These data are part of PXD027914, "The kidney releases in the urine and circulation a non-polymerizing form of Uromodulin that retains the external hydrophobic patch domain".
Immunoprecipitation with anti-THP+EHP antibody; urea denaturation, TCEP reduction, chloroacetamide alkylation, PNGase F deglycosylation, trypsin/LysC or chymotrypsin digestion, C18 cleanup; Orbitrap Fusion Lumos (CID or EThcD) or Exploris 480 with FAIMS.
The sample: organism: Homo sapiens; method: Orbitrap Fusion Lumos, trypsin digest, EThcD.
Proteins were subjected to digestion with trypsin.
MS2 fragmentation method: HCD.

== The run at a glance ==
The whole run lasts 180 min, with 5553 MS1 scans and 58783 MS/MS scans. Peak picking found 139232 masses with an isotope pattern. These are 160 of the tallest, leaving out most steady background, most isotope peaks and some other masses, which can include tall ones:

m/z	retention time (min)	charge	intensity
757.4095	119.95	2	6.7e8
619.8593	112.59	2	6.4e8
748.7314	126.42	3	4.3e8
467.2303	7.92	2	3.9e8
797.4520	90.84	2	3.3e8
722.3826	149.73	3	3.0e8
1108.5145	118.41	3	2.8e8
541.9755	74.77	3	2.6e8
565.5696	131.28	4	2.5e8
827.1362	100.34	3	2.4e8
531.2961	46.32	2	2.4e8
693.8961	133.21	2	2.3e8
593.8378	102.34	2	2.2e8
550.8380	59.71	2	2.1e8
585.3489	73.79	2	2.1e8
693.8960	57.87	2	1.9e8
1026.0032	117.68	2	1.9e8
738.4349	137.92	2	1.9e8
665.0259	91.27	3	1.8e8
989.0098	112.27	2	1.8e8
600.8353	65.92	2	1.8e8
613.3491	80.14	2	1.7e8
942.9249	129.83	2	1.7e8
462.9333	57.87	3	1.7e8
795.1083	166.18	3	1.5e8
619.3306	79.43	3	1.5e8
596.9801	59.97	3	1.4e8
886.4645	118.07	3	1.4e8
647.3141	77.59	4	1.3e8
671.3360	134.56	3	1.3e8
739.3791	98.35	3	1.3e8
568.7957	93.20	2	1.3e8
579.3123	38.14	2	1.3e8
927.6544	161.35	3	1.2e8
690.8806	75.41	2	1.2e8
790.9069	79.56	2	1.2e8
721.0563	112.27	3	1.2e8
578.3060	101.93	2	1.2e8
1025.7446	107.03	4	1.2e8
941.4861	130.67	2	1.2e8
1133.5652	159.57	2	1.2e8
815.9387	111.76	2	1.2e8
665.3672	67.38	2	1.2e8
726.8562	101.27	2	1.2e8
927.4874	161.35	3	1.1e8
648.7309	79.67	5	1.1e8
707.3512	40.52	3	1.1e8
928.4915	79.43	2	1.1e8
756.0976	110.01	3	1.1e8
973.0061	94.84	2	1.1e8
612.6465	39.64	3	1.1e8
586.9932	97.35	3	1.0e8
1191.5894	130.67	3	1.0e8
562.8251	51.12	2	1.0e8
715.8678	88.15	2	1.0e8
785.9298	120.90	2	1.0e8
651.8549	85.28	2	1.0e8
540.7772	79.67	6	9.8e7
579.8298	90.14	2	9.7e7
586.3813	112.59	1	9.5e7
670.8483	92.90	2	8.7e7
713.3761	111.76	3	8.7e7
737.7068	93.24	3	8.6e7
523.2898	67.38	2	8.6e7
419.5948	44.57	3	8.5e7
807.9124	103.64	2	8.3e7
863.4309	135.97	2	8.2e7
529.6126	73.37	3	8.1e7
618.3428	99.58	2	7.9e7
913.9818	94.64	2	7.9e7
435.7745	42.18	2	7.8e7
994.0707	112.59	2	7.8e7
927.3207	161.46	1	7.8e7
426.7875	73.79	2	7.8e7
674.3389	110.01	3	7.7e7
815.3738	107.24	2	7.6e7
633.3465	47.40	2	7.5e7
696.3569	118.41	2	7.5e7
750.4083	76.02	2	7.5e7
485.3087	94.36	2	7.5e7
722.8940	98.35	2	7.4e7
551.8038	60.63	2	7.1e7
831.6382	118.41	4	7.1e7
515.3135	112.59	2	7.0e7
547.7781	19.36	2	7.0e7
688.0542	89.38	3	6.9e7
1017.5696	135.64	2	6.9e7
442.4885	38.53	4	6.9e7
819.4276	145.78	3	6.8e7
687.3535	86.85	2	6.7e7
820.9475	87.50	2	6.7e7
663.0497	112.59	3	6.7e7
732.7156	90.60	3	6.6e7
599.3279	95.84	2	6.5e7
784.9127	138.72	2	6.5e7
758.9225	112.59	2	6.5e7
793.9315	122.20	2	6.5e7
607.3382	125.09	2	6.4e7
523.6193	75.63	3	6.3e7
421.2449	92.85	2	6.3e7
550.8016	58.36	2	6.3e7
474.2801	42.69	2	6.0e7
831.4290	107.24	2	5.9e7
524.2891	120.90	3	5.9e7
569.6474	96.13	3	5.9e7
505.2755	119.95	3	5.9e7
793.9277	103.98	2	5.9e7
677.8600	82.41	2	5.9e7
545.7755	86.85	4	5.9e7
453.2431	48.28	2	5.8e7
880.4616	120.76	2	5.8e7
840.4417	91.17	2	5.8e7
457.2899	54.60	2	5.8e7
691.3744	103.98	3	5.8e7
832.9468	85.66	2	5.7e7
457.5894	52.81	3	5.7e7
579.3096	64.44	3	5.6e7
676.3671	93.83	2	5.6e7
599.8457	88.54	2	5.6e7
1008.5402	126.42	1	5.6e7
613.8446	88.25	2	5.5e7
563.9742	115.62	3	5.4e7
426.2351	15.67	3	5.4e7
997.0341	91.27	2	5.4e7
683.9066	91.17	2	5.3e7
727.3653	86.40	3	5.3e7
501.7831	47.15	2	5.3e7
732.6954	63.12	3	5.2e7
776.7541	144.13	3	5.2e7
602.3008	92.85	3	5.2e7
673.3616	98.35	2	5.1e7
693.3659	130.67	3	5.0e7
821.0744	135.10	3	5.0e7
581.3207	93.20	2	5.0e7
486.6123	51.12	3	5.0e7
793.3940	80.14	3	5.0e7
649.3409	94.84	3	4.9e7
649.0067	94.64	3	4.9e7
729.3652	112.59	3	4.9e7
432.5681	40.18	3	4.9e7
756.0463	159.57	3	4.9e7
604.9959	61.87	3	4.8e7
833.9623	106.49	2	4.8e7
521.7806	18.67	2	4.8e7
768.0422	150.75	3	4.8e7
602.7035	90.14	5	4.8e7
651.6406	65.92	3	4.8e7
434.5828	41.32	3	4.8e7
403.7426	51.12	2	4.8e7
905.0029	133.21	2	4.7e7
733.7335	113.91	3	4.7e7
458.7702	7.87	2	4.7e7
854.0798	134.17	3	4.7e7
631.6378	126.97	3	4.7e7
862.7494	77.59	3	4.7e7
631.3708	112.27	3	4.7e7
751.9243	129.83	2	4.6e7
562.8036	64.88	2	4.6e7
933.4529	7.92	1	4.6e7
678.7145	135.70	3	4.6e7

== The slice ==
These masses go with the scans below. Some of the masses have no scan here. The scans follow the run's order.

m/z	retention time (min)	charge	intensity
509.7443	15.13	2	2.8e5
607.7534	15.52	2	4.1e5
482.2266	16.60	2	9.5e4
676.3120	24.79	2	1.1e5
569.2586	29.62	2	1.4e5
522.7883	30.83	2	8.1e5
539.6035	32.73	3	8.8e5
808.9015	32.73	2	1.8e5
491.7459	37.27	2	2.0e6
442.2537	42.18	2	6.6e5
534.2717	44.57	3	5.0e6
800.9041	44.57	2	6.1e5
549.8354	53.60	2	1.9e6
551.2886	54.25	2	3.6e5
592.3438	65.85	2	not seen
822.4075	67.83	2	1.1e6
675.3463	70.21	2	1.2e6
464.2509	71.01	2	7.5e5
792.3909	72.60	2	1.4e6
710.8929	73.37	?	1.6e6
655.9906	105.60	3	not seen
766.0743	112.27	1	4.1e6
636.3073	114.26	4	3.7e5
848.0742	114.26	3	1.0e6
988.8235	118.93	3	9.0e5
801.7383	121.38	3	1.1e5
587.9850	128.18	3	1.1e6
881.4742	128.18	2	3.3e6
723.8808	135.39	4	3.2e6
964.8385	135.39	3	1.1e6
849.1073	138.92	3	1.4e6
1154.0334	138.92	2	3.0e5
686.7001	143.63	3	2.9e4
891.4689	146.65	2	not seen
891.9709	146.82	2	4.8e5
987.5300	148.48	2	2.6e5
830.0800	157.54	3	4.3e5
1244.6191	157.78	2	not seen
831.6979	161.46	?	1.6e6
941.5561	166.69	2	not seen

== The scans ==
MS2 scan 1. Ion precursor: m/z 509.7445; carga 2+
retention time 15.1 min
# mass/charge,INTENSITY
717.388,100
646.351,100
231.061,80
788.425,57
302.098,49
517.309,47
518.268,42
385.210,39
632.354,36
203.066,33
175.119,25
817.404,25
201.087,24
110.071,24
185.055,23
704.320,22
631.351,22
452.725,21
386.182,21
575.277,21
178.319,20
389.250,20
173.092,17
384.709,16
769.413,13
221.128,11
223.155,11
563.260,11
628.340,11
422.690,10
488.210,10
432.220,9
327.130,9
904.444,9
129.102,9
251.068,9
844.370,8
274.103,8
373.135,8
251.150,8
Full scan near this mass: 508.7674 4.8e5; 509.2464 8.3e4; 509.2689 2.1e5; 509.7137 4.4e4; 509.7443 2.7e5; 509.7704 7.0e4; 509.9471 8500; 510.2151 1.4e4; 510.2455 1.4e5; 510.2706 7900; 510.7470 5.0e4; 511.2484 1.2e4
Peptide: unidentified

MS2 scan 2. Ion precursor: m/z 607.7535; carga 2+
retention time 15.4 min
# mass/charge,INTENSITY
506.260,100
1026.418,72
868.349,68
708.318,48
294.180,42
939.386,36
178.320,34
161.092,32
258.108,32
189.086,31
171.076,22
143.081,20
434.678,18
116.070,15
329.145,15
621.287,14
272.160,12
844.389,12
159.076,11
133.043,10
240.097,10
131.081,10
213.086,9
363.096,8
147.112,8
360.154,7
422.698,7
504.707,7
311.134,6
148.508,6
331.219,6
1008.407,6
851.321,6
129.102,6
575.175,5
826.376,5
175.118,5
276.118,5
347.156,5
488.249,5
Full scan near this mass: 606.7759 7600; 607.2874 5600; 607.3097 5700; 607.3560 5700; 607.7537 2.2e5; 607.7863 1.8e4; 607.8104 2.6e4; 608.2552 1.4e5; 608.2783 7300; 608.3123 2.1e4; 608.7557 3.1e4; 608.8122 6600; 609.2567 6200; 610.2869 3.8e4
Peptide: STSAC[Carbamidomethyl]SDPDFK, 99%
Peak identities:
506.260,y4
1026.418,y9
868.349,y7
708.318,y6
294.180,y2
939.386,y8
161.092,a2
258.108,b3-H2O
189.086,b2
171.076,b2-H2O
434.678,y7²⁺
329.145,b4-H2O
621.287,y5
159.076,internal SA
133.043,C(cam) immonium
131.081,internal SA-CO
213.086,internal DP
363.096,internal C[Carbamidomethyl]SD
147.112,y1
360.154,internal PDF
504.707,y9-H2O²⁺
1008.407,y9-H2O
851.321,y7-NH3
129.102,y1-H2O
276.118,b3
347.156,b4
488.249,y4-H2O

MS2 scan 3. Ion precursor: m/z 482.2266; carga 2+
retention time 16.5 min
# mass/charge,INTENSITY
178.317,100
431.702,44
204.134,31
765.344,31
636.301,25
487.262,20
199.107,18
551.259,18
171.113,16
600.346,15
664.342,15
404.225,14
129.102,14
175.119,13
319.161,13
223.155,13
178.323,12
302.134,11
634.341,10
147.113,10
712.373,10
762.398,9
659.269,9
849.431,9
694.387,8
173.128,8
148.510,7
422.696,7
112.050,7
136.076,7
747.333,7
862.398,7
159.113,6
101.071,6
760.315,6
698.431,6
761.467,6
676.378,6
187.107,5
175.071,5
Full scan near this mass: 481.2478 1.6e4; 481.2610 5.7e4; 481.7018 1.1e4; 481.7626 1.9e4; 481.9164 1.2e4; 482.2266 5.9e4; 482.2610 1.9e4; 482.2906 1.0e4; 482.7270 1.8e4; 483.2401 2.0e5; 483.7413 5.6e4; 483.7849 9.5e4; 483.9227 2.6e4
Peptide: TPESMVDGK, 99%
Peak identities:
431.702,y8²⁺
204.134,y2
765.344,y7
636.301,y6
199.107,b2
171.113,a2
129.102,y1-H2O
319.161,y3
302.134,y3-NH3
147.113,y1
659.269,internal PESMVD
422.696,y8-H2O²⁺
747.333,y7-H2O
862.398,y8
760.315,b7
187.107,y2-NH3

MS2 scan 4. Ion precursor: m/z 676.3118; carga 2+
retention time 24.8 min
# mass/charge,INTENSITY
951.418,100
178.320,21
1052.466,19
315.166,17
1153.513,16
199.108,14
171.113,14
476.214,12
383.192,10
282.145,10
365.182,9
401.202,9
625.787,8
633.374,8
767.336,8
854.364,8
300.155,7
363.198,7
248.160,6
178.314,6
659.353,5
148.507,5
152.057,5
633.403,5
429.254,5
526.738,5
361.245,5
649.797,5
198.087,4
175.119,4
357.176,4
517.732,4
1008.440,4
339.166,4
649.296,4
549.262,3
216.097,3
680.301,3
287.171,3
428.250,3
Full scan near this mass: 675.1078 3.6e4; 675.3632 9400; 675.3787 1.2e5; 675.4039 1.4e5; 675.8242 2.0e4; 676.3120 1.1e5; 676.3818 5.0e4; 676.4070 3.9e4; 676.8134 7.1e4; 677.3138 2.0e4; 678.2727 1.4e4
Peptide: TPTTPSSMADSTR, 99%
Peak identities:
951.418,y9
1052.466,y10
1153.513,y11
199.108,b2
171.113,a2
476.214,y9²⁺
383.192,b4-H2O
282.145,b3-H2O
401.202,b4
625.787,y12²⁺
767.336,y7
854.364,y8
300.155,b3
363.198,y3
526.738,y10²⁺
175.119,y1
517.732,y10-H2O²⁺
549.262,y5
680.301,y6

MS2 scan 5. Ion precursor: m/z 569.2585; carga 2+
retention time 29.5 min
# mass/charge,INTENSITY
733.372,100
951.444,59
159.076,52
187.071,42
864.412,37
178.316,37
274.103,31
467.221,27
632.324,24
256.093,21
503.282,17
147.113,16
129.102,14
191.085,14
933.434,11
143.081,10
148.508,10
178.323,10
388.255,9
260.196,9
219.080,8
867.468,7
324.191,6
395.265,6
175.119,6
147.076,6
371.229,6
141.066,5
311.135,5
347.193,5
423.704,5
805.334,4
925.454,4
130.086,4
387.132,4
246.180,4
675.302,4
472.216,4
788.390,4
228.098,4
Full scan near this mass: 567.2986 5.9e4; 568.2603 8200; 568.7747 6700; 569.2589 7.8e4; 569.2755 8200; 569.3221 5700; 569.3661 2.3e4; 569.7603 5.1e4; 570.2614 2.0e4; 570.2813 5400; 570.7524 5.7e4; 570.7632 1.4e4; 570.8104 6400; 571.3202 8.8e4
Peptide: DASMTEDQLK, 99%
Peak identities:
733.372,y6
951.444,y8
159.076,a2
187.071,b2
864.412,y7
274.103,b3
467.221,y8-H2O²⁺
632.324,y5
256.093,b3-H2O
503.282,y4
147.113,y1
129.102,y1-H2O
191.085,internal SM-CO
933.434,y8-H2O
388.255,y3
260.196,y2
219.080,internal SM
371.229,y3-NH3
423.704,y7-H2O²⁺
130.086,y1-NH3
387.132,b4-H2O

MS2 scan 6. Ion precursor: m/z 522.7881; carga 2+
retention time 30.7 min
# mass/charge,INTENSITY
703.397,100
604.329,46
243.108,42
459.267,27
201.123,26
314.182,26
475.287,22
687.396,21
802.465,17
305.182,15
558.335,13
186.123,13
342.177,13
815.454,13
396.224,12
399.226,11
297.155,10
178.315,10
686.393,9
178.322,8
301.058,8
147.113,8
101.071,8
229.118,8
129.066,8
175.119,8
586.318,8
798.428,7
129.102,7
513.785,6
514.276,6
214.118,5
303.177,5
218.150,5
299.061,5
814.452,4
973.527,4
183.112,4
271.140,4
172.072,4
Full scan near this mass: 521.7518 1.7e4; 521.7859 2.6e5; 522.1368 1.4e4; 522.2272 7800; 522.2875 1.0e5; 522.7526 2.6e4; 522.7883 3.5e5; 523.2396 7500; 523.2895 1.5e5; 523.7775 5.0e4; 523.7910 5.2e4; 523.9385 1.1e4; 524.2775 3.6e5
Peptide: AGNVVEGLSAK, 99%
Peak identities:
703.397,y7
604.329,y6
243.108,b3
201.123,y2-NH3
314.182,a4
475.287,y5
802.465,y8
305.182,y3
186.123,internal NV-CO
342.177,b4
399.226,internal VEGL
147.113,y1
101.071,a2
129.066,b2
586.318,y6-H2O
129.102,y1-H2O
513.785,precursor-H2O²⁺
514.276,precursor-NH3²⁺
214.118,internal NV
218.150,y2
973.527,y10
271.140,internal GNV
172.072,internal GN
Looks chimeric with: DLQQVGVQR, 2+, precursor 521.79. Ions: y1 175.119, b2 229.118, y2 303.177, y4 459.267, y5 558.335, y6 686.393, y7 814.452

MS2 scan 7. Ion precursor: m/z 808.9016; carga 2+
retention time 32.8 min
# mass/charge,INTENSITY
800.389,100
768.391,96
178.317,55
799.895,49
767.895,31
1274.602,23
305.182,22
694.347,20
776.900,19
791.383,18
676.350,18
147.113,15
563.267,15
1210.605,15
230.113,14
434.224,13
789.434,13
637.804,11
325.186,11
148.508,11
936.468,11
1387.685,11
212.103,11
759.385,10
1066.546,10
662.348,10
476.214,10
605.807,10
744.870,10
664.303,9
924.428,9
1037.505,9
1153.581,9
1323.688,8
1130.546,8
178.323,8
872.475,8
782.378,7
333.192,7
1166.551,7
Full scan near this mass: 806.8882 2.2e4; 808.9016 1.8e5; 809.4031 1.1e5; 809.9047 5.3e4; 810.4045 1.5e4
Peptide: QTLGSGHM[Oxidation]ILEESAK, 99%
Peak identities:
800.389,precursor-NH3²⁺
799.895,precursor-H2O²⁺
1274.602,y12
305.182,y3
694.347,y13²⁺
776.900,precursor-CH4SO²⁺
676.350,y6
147.113,y1
563.267,y5
1210.605,y12-CH4SO
230.113,b2
434.224,y4
789.434,y7
637.804,y12²⁺
325.186,b3-H2O
936.468,y8
1387.685,y13
212.103,b2-H2O
1066.546,y10-CH4SO
662.348,y13-CH4SO²⁺
605.807,y12-CH4SO²⁺
744.870,y14²⁺
664.303,b7-NH3
924.428,b9-NH3
1037.505,b10-NH3
1153.581,y11-CH4SO
1323.688,y13-CH4SO
1130.546,y10
872.475,y8-CH4SO
1166.551,b11-NH3

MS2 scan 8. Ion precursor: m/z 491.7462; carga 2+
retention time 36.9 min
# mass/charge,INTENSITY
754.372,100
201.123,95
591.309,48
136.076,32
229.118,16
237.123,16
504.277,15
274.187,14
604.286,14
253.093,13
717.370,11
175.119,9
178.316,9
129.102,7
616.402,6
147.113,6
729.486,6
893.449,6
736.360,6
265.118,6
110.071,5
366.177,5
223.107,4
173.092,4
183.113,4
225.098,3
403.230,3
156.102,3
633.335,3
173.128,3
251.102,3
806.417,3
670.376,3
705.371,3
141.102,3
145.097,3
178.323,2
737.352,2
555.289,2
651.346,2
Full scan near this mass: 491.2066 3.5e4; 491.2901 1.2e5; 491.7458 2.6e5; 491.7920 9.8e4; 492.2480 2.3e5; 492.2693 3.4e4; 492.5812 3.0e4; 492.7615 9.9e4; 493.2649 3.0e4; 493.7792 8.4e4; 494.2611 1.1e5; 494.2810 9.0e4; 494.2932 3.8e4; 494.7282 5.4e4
Peptide: DIYSTEVR, 75% or EVYSTEVR, 15%
Another sequence also explains some of the peaks.
Peak identities for the leading candidate:
754.372,y6
201.123,a2
591.309,y5
136.076,Y immonium
229.118,b2
504.277,y4
274.187,y2
175.119,y1
736.360,y6-H2O
223.107,internal YS-CO
403.230,y3
251.102,internal YS
737.352,y6-NH3
Looks chimeric with: DHILTAALK, 2+, precursor 491.29. Ions: y1 147.113, b2 253.093, b3 366.177, y6 616.402, b6 651.346, y7 729.486

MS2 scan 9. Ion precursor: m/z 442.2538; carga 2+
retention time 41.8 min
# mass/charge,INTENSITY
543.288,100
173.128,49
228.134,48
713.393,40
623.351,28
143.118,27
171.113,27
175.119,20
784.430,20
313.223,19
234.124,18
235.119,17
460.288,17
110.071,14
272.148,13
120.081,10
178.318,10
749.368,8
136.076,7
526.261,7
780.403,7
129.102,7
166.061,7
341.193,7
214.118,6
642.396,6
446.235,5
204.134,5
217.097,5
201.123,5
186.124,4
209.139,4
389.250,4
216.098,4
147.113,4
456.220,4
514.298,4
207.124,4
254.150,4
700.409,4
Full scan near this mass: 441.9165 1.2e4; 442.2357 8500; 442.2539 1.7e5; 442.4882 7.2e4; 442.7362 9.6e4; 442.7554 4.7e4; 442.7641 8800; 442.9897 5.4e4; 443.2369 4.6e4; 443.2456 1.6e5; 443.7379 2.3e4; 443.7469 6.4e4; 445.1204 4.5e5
Peptide: VAGLPGVDR, 99%
Peak identities:
543.288,y5
228.134,b3
713.393,y7
143.118,a2
171.113,b2
175.119,y1
784.430,y8
272.148,y5²⁺
526.261,y5-NH3
446.235,y4
254.150,internal PGV

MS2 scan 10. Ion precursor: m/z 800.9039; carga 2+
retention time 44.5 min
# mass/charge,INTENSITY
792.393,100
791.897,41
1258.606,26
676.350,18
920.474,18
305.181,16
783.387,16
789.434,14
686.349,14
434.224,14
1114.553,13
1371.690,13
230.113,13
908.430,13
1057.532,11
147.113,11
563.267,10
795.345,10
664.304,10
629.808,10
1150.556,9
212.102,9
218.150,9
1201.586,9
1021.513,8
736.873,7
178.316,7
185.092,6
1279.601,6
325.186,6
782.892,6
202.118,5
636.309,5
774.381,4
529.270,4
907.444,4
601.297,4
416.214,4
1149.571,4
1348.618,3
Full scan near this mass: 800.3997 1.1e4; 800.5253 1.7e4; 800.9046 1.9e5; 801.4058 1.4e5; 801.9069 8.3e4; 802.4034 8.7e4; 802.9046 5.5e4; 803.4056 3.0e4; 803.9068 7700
Against scan 7, this peptide measures about 16.00 Da lighter. The peaks in common include that scan's b2, y1, y3, y4, y5, y6 and y7. Shifted by that mass, divided by the ion's charge: scan 7's y8 to 920.474, y10 to 1114.553, y12 to 1258.606, y12²⁺ to 629.808, y13 to 1371.690.
Peptide: QTLGSGHMILEESAK, 99%
Peak identities:
792.393,precursor-NH3²⁺
791.897,precursor-H2O²⁺
1258.606,y12
676.350,y6
920.474,y8
305.181,y3
789.434,y7
686.349,y13²⁺
434.224,y4
1114.553,y10
1371.690,y13
230.113,b2
908.430,b9-NH3
1057.532,y9
147.113,y1
563.267,y5
795.345,b8-NH3
664.304,b7-NH3
629.808,y12²⁺
1150.556,b11-NH3
212.102,b2-H2O
218.150,y2
1201.586,y11
1021.513,b10-NH3
736.873,y14²⁺
1279.601,b12-NH3
325.186,b3-H2O
202.118,a2
529.270,y9²⁺
907.444,b9-H2O
601.297,y11²⁺
416.214,y4-H2O
1149.571,b11-H2O

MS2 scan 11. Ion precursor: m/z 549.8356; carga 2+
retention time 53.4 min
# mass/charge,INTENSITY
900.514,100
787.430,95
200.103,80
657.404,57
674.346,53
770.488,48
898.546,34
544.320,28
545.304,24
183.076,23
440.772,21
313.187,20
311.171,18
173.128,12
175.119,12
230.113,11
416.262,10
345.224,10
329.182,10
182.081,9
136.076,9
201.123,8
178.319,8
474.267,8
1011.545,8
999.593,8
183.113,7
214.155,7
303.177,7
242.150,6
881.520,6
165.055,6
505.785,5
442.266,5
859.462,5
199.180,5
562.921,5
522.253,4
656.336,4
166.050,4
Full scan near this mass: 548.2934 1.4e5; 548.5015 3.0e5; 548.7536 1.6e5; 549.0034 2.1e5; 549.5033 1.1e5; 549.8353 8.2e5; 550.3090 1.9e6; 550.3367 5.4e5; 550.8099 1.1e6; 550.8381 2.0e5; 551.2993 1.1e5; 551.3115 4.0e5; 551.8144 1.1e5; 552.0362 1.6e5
Peptide: VTQIIQLQR, 99%
Peak identities:
657.404,y5
770.488,y6
898.546,y7
544.320,y4
311.171,b3-H2O
173.128,a2
175.119,y1
416.262,y3
329.182,b3
201.123,b2
999.593,y8
183.113,b2-H2O
303.177,y2
881.520,y7-NH3
442.266,b4
Looks chimeric with: AQILEAEGLR, 2+, precursor 550.31. Ions: b2 200.103, b3 313.187, y3 345.224, y4 474.267, y5 545.304, y6 674.346, y7 787.430, y8 900.514

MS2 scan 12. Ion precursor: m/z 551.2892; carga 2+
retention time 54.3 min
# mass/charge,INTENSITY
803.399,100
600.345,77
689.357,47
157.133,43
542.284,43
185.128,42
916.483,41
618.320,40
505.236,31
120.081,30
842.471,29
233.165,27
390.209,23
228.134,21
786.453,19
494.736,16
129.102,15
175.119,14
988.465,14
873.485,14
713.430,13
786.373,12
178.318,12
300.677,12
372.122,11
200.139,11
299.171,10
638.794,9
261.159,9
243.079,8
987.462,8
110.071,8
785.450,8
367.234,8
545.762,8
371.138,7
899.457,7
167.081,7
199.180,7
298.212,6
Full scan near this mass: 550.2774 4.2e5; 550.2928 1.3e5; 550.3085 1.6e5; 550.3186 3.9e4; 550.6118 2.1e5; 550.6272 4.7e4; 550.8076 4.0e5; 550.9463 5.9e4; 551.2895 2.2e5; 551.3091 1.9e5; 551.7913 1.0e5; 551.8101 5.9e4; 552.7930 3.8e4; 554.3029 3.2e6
Peptide: QMELPQVTR, 45% or QMEIPQVTR, 45%
Leucine and isoleucine cannot be told apart here.
Peak identities for the leading candidate:
600.345,y5
542.284,precursor-H2O²⁺
842.471,y7
175.119,y1
713.430,y6
300.677,y5²⁺
372.122,b3-NH3
243.079,b2-NH3
371.138,b3-H2O
Looks chimeric with: ALINALDSQR, 2+, precursor 550.81. Ions: b2 185.128, b3 298.212, y3 390.209, y4 505.236, y5 618.320, y6 689.357, y7 803.399, y8 916.483

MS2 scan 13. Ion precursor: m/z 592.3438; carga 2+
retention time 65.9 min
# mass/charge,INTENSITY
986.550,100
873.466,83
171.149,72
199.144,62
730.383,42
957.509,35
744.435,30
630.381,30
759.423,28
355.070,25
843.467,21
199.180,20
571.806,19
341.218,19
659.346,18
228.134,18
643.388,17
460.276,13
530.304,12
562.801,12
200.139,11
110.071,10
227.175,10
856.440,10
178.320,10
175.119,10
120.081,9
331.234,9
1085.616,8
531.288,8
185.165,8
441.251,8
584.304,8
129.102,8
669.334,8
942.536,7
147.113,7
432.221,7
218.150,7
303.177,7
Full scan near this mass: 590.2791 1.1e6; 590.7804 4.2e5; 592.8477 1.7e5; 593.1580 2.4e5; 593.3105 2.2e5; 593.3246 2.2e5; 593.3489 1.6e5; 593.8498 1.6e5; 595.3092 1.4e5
Peptide: LLNLAQVEQR, 99%
Peak identities:
730.383,y6
957.509,y8
843.467,y7
199.180,a2
341.218,b3
659.346,y5
227.175,b2
175.119,y1
531.288,y4
432.221,y3
303.177,y2
Looks chimeric with: VVINEGIELAK, 2+, precursor 592.85. Ions: y1 147.113, b2 199.144, y2 218.150, y3 331.234, y4 460.276, y6 630.381, y7 759.423, y8 873.466, y9 986.550, y10 1085.616

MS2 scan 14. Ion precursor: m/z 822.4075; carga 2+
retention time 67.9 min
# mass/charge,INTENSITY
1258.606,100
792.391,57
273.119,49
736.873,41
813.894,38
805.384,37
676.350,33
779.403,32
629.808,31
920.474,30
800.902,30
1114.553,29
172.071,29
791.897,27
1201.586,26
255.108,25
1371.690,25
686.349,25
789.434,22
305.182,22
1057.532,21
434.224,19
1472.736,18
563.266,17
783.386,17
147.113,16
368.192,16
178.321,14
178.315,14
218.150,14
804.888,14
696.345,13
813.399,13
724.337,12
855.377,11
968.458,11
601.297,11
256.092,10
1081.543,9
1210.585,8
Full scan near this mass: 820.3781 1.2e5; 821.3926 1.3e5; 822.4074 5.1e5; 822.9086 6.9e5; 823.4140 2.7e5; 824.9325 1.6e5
Relative to scan 10, the neutral mass is about 43.01 Da heavier. Shared peaks include scan 10's y10, y11, y11²⁺, y12, y12²⁺, y13, y13²⁺ and y14²⁺. Shifted by that mass: scan 10's b2 to 273.119.
Peptide: [Carbamyl]-QTLGSGHMILEESAK, 80%
Peak identities:
1258.606,y12
273.119,b2
736.873,y14²⁺
813.894,precursor-NH3²⁺
676.350,y6
629.808,y12²⁺
920.474,y8
1114.553,y10
172.071,b1
1201.586,y11
255.108,b2-H2O
1371.690,y13
686.349,y13²⁺
789.434,y7
305.182,y3
1057.532,y9
434.224,y4
1472.736,y14
563.266,y5
147.113,y1
368.192,b3-H2O
218.150,y2
696.345,a7
813.399,precursor-H2O²⁺
724.337,b7
855.377,b8
968.458,b9
601.297,y11²⁺
256.092,b2-NH3
1081.543,b10
1210.585,b11

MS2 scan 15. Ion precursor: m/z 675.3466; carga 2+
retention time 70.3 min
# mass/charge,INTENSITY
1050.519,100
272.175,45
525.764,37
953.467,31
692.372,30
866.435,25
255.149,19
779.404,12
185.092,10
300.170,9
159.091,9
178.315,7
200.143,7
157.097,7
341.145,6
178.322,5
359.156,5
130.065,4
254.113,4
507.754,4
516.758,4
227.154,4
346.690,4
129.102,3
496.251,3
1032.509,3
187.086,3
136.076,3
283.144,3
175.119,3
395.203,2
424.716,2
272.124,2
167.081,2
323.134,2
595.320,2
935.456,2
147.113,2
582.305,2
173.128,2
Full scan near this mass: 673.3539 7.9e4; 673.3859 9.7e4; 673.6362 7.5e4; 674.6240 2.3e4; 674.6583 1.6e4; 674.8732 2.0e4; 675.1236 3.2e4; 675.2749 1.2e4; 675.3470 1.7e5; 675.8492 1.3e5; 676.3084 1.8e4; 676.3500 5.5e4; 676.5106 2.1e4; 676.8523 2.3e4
Peptide: no peptide assigned

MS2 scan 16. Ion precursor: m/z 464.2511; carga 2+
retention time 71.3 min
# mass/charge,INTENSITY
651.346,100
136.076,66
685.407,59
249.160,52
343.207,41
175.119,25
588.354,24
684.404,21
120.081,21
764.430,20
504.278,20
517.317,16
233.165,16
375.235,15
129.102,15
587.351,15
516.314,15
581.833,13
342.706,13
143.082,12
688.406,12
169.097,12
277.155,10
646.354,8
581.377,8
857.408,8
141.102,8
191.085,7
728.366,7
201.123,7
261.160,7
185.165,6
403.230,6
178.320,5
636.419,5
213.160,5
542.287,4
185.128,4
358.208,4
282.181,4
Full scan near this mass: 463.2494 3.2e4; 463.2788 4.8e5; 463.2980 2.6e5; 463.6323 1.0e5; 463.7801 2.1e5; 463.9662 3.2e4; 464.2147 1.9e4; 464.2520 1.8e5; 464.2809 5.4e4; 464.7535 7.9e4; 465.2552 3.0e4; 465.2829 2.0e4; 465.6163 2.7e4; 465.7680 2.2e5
Peptide: YLFESLR, 90%
Peak identities:
651.346,y5
136.076,Y immonium
249.160,a2
175.119,y1
120.081,F immonium
764.430,y6
504.278,y4
233.165,internal LF-CO
375.235,y3
277.155,b2
201.123,internal SL
261.160,internal LF
358.208,y3-NH3
Looks chimeric with: AGLPALLDR, 2+, precursor 463.28. Ions: y3 403.230, y4 516.314, y5 587.351, y6 684.404

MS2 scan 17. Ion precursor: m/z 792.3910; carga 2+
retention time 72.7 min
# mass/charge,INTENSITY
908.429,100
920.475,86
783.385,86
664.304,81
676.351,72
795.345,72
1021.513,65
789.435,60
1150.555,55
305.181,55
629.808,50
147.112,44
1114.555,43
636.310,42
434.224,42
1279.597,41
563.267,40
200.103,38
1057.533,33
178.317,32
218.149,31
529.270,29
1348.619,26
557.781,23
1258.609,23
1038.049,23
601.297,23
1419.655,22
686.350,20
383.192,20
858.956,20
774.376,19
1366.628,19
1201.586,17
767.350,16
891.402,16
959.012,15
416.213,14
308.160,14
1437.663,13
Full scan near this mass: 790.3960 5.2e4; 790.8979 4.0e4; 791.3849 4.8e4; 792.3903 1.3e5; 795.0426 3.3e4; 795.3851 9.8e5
Against scan 10, the neutral mass is about 17.03 Da lighter. The peaks in common include scan 10's y9, y9²⁺, y10, y11, y11²⁺, y12, y12²⁺ and y13²⁺.
Peptide: [Gln->pyro-Glu]-QTLGSGHMILEESAK, 99%
Peak identities:
908.429,b9
920.475,y8
783.385,precursor-H2O²⁺
664.304,b7
676.351,y6
795.345,b8
1021.513,b10
789.435,y7
1150.555,b11
305.181,y3
629.808,y12²⁺
147.112,y1
1114.555,y10
636.310,a7
434.224,y4
1279.597,b12
563.267,y5
1057.533,y9
218.149,y2
529.270,y9²⁺
1348.619,b13-H2O
557.781,y10²⁺
1258.609,y12
601.297,y11²⁺
1419.655,b14-H2O
686.350,y13²⁺
383.192,b4
1366.628,b13
1201.586,y11
767.350,a8
891.402,b9-NH3
416.213,y4-H2O
308.160,b3-H2O
1437.663,b14

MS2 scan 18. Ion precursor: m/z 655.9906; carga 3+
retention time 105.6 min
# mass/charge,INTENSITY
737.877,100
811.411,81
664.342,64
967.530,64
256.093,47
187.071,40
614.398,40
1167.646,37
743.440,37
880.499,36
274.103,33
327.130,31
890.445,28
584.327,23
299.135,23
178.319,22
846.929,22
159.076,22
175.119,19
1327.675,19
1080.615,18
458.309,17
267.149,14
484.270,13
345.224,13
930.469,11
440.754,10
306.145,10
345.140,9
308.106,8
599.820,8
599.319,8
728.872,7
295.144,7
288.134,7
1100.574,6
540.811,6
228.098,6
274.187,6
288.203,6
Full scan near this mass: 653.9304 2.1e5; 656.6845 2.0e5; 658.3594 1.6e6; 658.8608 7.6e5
Peptide: ADSAFFC[Carbamidomethyl]SLSHEGVLAVR, 99%
Peak identities:
737.877,y13²⁺
811.411,y14²⁺
664.342,y12²⁺
967.530,y9
256.093,b3-H2O
187.071,b2
614.398,y6
1167.646,y11
743.440,y7
880.499,y8
274.103,b3
327.130,b4-H2O
890.445,y16²⁺
584.327,y11²⁺
846.929,y15²⁺
159.076,a2
175.119,y1
1327.675,y12
1080.615,y10
458.309,y4
267.149,internal FF-CO
484.270,y9²⁺
345.224,y3
440.754,y8²⁺
306.145,internal SAF
345.140,b4
308.106,internal FC[Carbamidomethyl]
728.872,y13-H2O²⁺
295.144,internal FF
288.134,internal SAF-H2O
540.811,y10²⁺
274.187,y2

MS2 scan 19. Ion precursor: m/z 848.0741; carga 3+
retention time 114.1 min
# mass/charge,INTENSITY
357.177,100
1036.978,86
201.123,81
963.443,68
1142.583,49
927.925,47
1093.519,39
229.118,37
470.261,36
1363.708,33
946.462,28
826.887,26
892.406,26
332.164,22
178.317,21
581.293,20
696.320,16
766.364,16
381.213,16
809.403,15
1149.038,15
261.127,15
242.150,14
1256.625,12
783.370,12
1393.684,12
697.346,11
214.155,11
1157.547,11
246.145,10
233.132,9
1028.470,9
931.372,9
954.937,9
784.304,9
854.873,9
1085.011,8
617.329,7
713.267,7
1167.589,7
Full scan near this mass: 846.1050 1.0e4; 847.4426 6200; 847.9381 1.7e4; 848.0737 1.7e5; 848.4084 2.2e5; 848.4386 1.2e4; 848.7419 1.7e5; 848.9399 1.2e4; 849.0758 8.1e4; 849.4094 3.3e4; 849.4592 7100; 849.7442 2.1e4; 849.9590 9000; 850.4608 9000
Peptide: DIQLFAAMSGDHNPVHLDAEYAK, 99%
Peak identities:
357.177,b3
1036.978,y19²⁺
201.123,a2
963.443,y18²⁺
1142.583,y10
927.925,y17²⁺
1093.519,y20²⁺
229.118,b2
470.261,b4
946.462,y8
826.887,y15²⁺
892.406,y16²⁺
581.293,y5
696.320,y6
381.213,y3
809.403,y7
1149.038,y21-NH3²⁺
242.150,internal IQ
1256.625,y11
783.370,y14²⁺
1393.684,y12
697.346,y12²⁺
214.155,internal IQ-CO
1157.547,y21²⁺
1028.470,y19-NH3²⁺
954.937,y18-NH3²⁺
1085.011,y20-NH3²⁺
617.329,b5

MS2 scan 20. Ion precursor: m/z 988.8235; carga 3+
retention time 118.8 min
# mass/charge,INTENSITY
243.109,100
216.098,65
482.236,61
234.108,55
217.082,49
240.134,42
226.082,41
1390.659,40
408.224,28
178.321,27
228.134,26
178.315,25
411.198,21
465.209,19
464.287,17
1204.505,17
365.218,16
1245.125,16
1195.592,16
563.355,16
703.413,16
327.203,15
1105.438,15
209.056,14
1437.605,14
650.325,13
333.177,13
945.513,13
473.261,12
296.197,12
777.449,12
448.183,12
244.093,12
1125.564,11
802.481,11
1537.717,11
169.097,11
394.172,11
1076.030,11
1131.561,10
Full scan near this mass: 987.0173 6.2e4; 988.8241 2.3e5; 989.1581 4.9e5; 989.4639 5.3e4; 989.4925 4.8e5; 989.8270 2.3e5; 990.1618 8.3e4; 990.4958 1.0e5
Peptide: NQPAAPAPVVVVDGLVSSHTSTSSSDQVQS, 90%
Peak identities:
243.109,b2
216.098,y2-H2O
482.236,b5
234.108,y2
217.082,y2-NH3
240.134,internal PAA
226.082,b2-NH3
408.224,internal PAAPA
228.134,internal QV
411.198,b4
465.209,b5-NH3
464.287,internal PAPVV
365.218,internal PAPV
563.355,internal PAPVVV
1437.605,y14
650.325,b7
333.177,y3
945.513,b10
296.197,internal PVV
244.093,internal DQ
169.097,internal PA
394.172,b4-NH3

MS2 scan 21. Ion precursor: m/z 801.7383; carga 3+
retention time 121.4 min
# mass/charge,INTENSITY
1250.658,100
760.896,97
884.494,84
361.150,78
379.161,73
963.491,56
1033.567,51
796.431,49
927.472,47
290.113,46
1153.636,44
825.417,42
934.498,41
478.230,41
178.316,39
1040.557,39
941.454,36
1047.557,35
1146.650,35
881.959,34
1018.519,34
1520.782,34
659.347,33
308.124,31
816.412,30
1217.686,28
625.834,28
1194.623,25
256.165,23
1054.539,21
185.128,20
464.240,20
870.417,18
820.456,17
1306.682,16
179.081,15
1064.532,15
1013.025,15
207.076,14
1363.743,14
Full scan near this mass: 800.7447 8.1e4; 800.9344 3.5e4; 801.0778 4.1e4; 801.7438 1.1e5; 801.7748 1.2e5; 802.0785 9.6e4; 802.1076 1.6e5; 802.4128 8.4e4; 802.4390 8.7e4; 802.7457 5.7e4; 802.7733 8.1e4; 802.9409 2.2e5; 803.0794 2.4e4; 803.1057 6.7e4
Peptide: unknown

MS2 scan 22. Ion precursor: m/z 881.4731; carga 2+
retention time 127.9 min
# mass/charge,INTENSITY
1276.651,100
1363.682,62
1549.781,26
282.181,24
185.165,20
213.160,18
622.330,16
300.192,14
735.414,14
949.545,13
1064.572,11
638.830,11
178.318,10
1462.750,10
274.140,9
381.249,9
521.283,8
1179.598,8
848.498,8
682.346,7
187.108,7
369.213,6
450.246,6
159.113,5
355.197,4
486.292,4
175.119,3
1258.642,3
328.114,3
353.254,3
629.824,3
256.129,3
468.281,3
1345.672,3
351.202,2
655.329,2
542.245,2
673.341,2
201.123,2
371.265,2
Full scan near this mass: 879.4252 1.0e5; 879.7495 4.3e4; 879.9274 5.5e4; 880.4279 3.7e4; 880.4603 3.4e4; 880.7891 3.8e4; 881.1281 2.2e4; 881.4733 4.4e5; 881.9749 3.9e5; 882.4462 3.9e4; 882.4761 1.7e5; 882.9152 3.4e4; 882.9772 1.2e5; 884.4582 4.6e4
Peptide: VISVSPDDTLLTAFQR, 99%
Peak identities:
1276.651,y11
1363.682,y12
1549.781,y14
282.181,b3-H2O
185.165,a2
213.160,b2
622.330,y5
300.192,b3
735.414,y6
949.545,y8
1064.572,y9
638.830,y11²⁺
1462.750,y13
274.140,internal SVS
381.249,b4-H2O
521.283,y4
1179.598,y10
848.498,y7
682.346,y12²⁺
187.108,internal SV
450.246,y3
159.113,internal SV-CO
486.292,b5
175.119,y1
1258.642,y11-H2O
328.114,internal PDD
629.824,y11-H2O²⁺
256.129,internal SVS-H2O
468.281,b5-H2O
1345.672,y12-H2O
655.329,internal PDDTLL
542.245,internal PDDTL
673.341,y12-H2O²⁺
201.123,internal IS

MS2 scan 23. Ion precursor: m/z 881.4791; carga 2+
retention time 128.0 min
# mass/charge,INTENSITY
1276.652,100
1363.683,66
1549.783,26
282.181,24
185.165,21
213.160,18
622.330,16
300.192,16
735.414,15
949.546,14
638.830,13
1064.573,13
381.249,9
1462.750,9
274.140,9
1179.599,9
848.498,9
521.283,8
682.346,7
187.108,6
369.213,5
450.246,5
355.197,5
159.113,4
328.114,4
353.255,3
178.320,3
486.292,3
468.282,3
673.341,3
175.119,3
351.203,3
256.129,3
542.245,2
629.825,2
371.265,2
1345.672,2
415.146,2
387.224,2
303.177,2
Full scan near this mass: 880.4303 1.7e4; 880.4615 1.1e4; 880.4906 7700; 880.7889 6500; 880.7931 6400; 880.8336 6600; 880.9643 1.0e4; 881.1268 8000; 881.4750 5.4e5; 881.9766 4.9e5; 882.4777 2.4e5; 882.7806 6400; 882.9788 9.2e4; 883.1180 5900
Same precursor as scan 22 and at about the same time. Recurring here: that scan's y9, y10, y11, y11²⁺, y12, y12²⁺, y13 and y14.
Peptide: VISVSPDDTLLTAFQR, 90%
Peak identities:
1276.652,y11
1363.683,y12
1549.783,y14
282.181,b3-H2O
185.165,a2
213.160,b2
622.330,y5
300.192,b3
735.414,y6
949.546,y8
638.830,y11²⁺
1064.573,y9
381.249,b4-H2O
1462.750,y13
274.140,internal SVS
1179.599,y10
848.498,y7
521.283,y4
682.346,y12²⁺
187.108,internal SV
450.246,y3
159.113,internal SV-CO
328.114,internal PDD
486.292,b5
468.282,b5-H2O
673.341,y12-H2O²⁺
175.119,y1
256.129,internal SVS-H2O
542.245,internal PDDTL
629.825,y11-H2O²⁺
1345.672,y12-H2O
415.146,internal SPDD
387.224,internal ISVS
303.177,y2

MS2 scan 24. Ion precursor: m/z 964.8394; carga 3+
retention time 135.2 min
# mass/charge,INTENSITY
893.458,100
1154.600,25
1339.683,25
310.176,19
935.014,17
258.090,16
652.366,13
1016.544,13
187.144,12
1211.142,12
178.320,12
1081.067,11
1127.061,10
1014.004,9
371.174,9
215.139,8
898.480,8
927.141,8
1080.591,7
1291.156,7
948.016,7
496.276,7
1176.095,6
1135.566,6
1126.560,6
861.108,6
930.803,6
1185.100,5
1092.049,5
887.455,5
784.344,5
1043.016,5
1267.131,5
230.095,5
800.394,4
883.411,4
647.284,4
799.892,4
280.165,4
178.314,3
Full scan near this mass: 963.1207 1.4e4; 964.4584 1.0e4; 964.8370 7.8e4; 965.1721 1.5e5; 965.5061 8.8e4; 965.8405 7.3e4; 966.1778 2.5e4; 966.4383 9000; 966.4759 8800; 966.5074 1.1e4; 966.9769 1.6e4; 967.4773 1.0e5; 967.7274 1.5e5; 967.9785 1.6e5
Peptide: LTPC[Carbamidomethyl]IFEHVYLARPDSIIDGVSVYK, 99%
Peak identities:
893.458,y23³⁺
1154.600,y20²⁺
1339.683,y23²⁺
310.176,y2
652.366,y6
1016.544,y18²⁺
187.144,a2
1211.142,y21²⁺
1081.067,y19²⁺
371.174,internal PC[Carbamidomethyl]I
215.139,b2
898.480,y16²⁺
927.141,y24³⁺
1080.591,y10
1291.156,y22²⁺
948.016,y17²⁺
496.276,y4
861.108,y22³⁺
784.344,internal PC[Carbamidomethyl]IFEH
647.284,internal PC[Carbamidomethyl]IFE

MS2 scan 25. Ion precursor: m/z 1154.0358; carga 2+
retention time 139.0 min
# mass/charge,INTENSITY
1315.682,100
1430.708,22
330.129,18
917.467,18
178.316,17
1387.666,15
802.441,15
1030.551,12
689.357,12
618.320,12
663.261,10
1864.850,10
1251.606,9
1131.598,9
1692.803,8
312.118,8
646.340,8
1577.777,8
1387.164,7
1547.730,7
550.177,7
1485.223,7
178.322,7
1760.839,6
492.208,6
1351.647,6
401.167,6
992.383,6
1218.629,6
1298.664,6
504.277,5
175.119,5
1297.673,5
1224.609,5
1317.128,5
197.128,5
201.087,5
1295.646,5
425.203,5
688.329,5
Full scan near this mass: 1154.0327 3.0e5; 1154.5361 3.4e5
Peptide: EAELGDDFDPSTLDLANSIER, 99%
Peak identities:
1315.682,y12
1430.708,y13
330.129,b3
917.467,y8
802.441,y7
1030.551,y9
689.357,y6
618.320,y5
1864.850,y17
1131.598,y10
1692.803,y15
312.118,b3-H2O
1577.777,y14
401.167,internal LGDD
992.383,b9
1218.629,y11
1298.664,y12-NH3
504.277,y4
175.119,y1
1297.673,y12-H2O
201.087,b2
425.203,b4-H2O

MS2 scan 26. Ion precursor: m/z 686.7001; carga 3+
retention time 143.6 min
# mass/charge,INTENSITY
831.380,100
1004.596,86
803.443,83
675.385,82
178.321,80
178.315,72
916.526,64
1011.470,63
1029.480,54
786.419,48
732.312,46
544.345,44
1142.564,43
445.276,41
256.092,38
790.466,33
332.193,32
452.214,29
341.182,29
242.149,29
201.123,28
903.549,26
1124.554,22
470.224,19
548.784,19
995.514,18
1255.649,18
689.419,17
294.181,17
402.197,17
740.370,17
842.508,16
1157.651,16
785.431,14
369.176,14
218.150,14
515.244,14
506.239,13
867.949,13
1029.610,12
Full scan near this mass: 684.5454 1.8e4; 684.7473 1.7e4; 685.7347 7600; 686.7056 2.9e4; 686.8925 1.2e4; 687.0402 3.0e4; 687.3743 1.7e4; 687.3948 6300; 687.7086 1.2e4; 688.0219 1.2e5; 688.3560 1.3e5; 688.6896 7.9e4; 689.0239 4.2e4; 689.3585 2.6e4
Peptide: VTFSHC[Carbamidomethyl]VPTILQMVLNAK, 99%
Peak identities:
831.380,b7
803.443,y7
675.385,y6
916.526,y8
1011.470,b9-H2O
1029.480,b9
786.419,y7-NH3
732.312,b6
544.345,y5
1142.564,b10
445.276,y4
332.193,y3
242.149,internal LQ
201.123,b2
1124.554,b10-H2O
1255.649,b11
218.150,y2
515.244,b9²⁺
506.239,b9-H2O²⁺
1029.610,y9

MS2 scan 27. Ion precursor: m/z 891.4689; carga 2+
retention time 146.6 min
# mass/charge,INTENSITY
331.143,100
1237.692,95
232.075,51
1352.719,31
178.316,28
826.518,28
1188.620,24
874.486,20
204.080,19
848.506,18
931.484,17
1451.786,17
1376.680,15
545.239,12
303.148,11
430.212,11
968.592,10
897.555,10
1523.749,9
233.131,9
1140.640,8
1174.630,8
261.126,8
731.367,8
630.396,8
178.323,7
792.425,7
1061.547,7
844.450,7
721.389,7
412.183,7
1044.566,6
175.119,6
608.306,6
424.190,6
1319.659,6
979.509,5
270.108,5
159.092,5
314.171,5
Peptide: C[Carbamidomethyl]AVVDPGDAAPVLAWLK, 99%
Peak identities:
331.143,b3
1237.692,y12
232.075,b2
1352.719,y13
826.518,y7
204.080,a2
1451.786,y14
545.239,b5
303.148,a3
430.212,b4
968.592,y9
897.555,y8
1140.640,y11
630.396,y5
412.183,internal PGDAA
270.108,internal DPG
159.092,W immonium
314.171,internal VVD

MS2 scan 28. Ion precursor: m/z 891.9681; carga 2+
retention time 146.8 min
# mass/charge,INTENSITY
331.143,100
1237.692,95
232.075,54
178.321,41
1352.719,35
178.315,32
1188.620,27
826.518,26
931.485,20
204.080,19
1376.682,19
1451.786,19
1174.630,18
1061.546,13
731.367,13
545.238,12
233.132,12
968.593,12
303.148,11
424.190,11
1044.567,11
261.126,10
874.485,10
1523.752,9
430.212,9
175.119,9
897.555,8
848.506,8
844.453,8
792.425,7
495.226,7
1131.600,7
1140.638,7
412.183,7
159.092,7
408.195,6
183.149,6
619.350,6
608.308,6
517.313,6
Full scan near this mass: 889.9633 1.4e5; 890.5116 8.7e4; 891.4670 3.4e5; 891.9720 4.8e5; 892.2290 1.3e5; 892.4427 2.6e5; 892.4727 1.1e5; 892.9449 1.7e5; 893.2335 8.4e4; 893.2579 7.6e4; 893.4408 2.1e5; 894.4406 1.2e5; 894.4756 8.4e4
Peptide: C[Carbamidomethyl]AVVDPGDAAPVLAWLK at M+1, 99%
Peak identities:
331.143,b3
1237.692,y12
232.075,b2
1352.719,y13
826.518,y7
204.080,a2
1451.786,y14
545.238,b5
968.593,y9
303.148,a3
430.212,b4
897.555,y8
1140.638,y11
412.183,internal PGDAA
159.092,W immonium
619.350,y12²⁺
517.313,y4

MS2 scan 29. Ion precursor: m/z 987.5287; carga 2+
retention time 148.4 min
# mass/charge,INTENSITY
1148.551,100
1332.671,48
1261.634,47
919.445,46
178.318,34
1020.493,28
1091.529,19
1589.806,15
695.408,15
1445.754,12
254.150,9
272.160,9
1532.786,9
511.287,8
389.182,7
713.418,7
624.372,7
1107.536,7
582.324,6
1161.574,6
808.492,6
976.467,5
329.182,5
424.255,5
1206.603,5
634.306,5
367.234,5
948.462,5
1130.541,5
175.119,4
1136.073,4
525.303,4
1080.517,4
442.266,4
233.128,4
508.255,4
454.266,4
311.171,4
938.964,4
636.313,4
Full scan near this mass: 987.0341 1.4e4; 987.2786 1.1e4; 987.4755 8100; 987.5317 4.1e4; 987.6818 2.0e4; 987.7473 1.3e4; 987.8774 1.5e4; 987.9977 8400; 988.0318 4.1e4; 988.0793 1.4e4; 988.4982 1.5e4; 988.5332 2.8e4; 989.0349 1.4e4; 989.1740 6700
Peptide: GLTLGSLALGATPWQTMTR, 99%
Peak identities:
1148.551,y10
1332.671,y12
1261.634,y11
919.445,y7
1020.493,y8
1091.529,y9
1589.806,y15
695.408,b8-H2O
1445.754,y13
254.150,b3-H2O
272.160,b3
1532.786,y14
511.287,b6-H2O
713.418,b8
624.372,b7-H2O
808.492,b9-H2O
329.182,internal GSLA
424.255,b5-H2O
367.234,b4-H2O
1130.541,y10-H2O
175.119,y1
442.266,b5
508.255,y4
636.313,y5

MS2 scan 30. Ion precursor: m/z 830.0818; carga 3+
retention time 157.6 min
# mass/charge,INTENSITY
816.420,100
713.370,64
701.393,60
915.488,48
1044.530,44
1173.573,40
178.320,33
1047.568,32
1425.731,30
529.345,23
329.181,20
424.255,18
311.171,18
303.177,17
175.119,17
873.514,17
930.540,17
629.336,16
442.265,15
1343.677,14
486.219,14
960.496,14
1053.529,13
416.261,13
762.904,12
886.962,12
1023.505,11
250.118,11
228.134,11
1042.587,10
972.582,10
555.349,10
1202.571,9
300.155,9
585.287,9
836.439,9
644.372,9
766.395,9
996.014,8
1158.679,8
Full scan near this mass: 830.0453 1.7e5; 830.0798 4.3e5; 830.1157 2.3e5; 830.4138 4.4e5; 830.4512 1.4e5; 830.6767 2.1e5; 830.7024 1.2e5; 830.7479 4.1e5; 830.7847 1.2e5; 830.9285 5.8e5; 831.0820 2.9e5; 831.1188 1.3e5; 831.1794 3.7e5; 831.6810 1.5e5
Peptide: LNTIITEAC[Carbamidomethyl]EGLEEVDGDLIQR, 99%
Peak identities:
816.420,y7
701.393,y6
915.488,y8
1044.530,y9
1173.573,y10
529.345,y4
329.181,b3
424.255,b4-H2O
311.171,b3-H2O
303.177,y2
175.119,y1
442.265,b4
1343.677,y12
416.261,y3
228.134,b2
555.349,b5
1202.571,b11
300.155,internal EGL
644.372,y5
Looks chimeric with: ADVEAVLGFAGALDAFTFVPGSHPALHPGQTAR, 4+, precursor 830.68. Ions: b5 486.219, b6 585.287, y6 629.336, y7 766.395, y10 1047.568, y14 1425.731

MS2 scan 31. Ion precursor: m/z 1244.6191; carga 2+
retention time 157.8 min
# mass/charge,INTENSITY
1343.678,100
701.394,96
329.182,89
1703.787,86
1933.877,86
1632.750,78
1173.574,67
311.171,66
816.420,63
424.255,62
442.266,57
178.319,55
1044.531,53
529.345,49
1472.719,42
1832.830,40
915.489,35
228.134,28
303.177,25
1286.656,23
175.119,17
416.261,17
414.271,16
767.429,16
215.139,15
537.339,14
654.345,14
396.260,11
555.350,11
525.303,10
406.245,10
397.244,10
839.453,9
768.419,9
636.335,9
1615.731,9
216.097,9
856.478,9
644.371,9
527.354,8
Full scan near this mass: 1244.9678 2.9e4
The same neutral mass as scan 30, in a different charge state and at about the same time. Recurring here: scan 30's y4, y5, y6, y7, y8, y9, y10 and y12.
Peptide: LNTIITEAC[Carbamidomethyl]EGLEEVDGDLIQR, 99%
Peak identities:
1343.678,y12
701.394,y6
329.182,b3
1703.787,y15
1933.877,y17
1632.750,y14
1173.574,y10
311.171,b3-H2O
816.420,y7
424.255,b4-H2O
442.266,b4
1044.531,y9
529.345,y4
1472.719,y13
1832.830,y16
915.489,y8
228.134,b2
303.177,y2
1286.656,y11
175.119,y1
416.261,y3
414.271,a4
767.429,b7-H2O
215.139,internal TI
537.339,b5-H2O
555.350,b5
839.453,b8-NH3
768.419,b7-NH3
1615.731,y14-NH3
216.097,internal NT
856.478,b8
644.371,y5
527.354,a5

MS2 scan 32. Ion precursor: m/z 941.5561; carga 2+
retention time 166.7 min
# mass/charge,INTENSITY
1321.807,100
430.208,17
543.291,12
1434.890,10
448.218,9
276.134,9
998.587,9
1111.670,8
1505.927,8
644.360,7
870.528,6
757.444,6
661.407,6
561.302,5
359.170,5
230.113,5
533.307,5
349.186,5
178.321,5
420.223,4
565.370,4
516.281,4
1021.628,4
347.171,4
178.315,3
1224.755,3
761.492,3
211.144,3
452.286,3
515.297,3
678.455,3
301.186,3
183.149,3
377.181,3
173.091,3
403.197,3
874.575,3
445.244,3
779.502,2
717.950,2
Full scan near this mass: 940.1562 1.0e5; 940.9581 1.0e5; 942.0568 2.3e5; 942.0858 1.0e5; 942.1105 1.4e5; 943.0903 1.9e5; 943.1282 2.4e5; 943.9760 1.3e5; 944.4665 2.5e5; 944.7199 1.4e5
Peptide: TAGFALPLLQLLTLEGPK, 99%
Peak identities:
1321.807,y12
430.208,b5-H2O
543.291,b6-H2O
1434.890,y13
448.218,b5
276.134,internal AGF
998.587,y9
1111.670,y10
1505.927,y14
644.360,y6
870.528,y8
757.444,y7
661.407,y12²⁺
561.302,b6
359.170,b4-H2O
230.113,b3
533.307,a6
349.186,a4
420.223,a5
565.370,internal PLLQL
347.171,internal AGFA
1224.755,y11
211.144,internal LP
452.286,internal PLLQ
678.455,internal PLLQLL
301.186,y3
183.149,internal LP-CO
377.181,b4
173.091,b2
717.950,y13²⁺

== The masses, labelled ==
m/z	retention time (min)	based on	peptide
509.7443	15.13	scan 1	not assigned
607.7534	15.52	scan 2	STSAC[Carbamidomethyl]SDPDFK
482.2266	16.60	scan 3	TPESMVDGK
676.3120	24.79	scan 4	TPTTPSSMADSTR
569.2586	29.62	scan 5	DASMTEDQLK
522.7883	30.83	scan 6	AGNVVEGLSAK
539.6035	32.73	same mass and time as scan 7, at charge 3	QTLGSGHM[Oxidation]ILEESAK
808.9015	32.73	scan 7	QTLGSGHM[Oxidation]ILEESAK
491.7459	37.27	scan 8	DIYSTEVR (uncertain)
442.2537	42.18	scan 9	VAGLPGVDR
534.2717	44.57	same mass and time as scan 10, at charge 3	QTLGSGHMILEESAK
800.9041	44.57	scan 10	QTLGSGHMILEESAK
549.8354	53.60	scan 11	VTQIIQLQR
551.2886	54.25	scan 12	QMELPQVTR (I or L uncertain)
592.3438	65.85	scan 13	LLNLAQVEQR
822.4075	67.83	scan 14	[Carbamyl]-QTLGSGHMILEESAK (uncertain)
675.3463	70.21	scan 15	not assigned
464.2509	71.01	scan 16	YLFESLR
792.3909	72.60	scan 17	[Gln->pyro-Glu]-QTLGSGHMILEESAK
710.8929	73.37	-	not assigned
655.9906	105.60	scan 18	ADSAFFC[Carbamidomethyl]SLSHEGVLAVR
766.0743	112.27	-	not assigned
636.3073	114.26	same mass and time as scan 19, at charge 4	DIQLFAAMSGDHNPVHLDAEYAK
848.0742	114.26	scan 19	DIQLFAAMSGDHNPVHLDAEYAK
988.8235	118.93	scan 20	NQPAAPAPVVVVDGLVSSHTSTSSSDQVQS
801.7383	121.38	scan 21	not assigned
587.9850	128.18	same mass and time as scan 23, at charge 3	VISVSPDDTLLTAFQR
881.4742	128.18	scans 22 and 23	VISVSPDDTLLTAFQR
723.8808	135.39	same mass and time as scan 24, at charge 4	LTPC[Carbamidomethyl]IFEHVYLARPDSIIDGVSVYK
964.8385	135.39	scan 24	LTPC[Carbamidomethyl]IFEHVYLARPDSIIDGVSVYK
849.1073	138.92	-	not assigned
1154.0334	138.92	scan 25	EAELGDDFDPSTLDLANSIER
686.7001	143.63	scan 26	VTFSHC[Carbamidomethyl]VPTILQMVLNAK
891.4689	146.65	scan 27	C[Carbamidomethyl]AVVDPGDAAPVLAWLK
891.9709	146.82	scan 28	C[Carbamidomethyl]AVVDPGDAAPVLAWLK at M+1
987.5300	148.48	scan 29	GLTLGSLALGATPWQTMTR
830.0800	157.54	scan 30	LNTIITEAC[Carbamidomethyl]EGLEEVDGDLIQR
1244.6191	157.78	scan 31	LNTIITEAC[Carbamidomethyl]EGLEEVDGDLIQR
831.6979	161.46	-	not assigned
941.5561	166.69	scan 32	TAGFALPLLQLLTLEGPK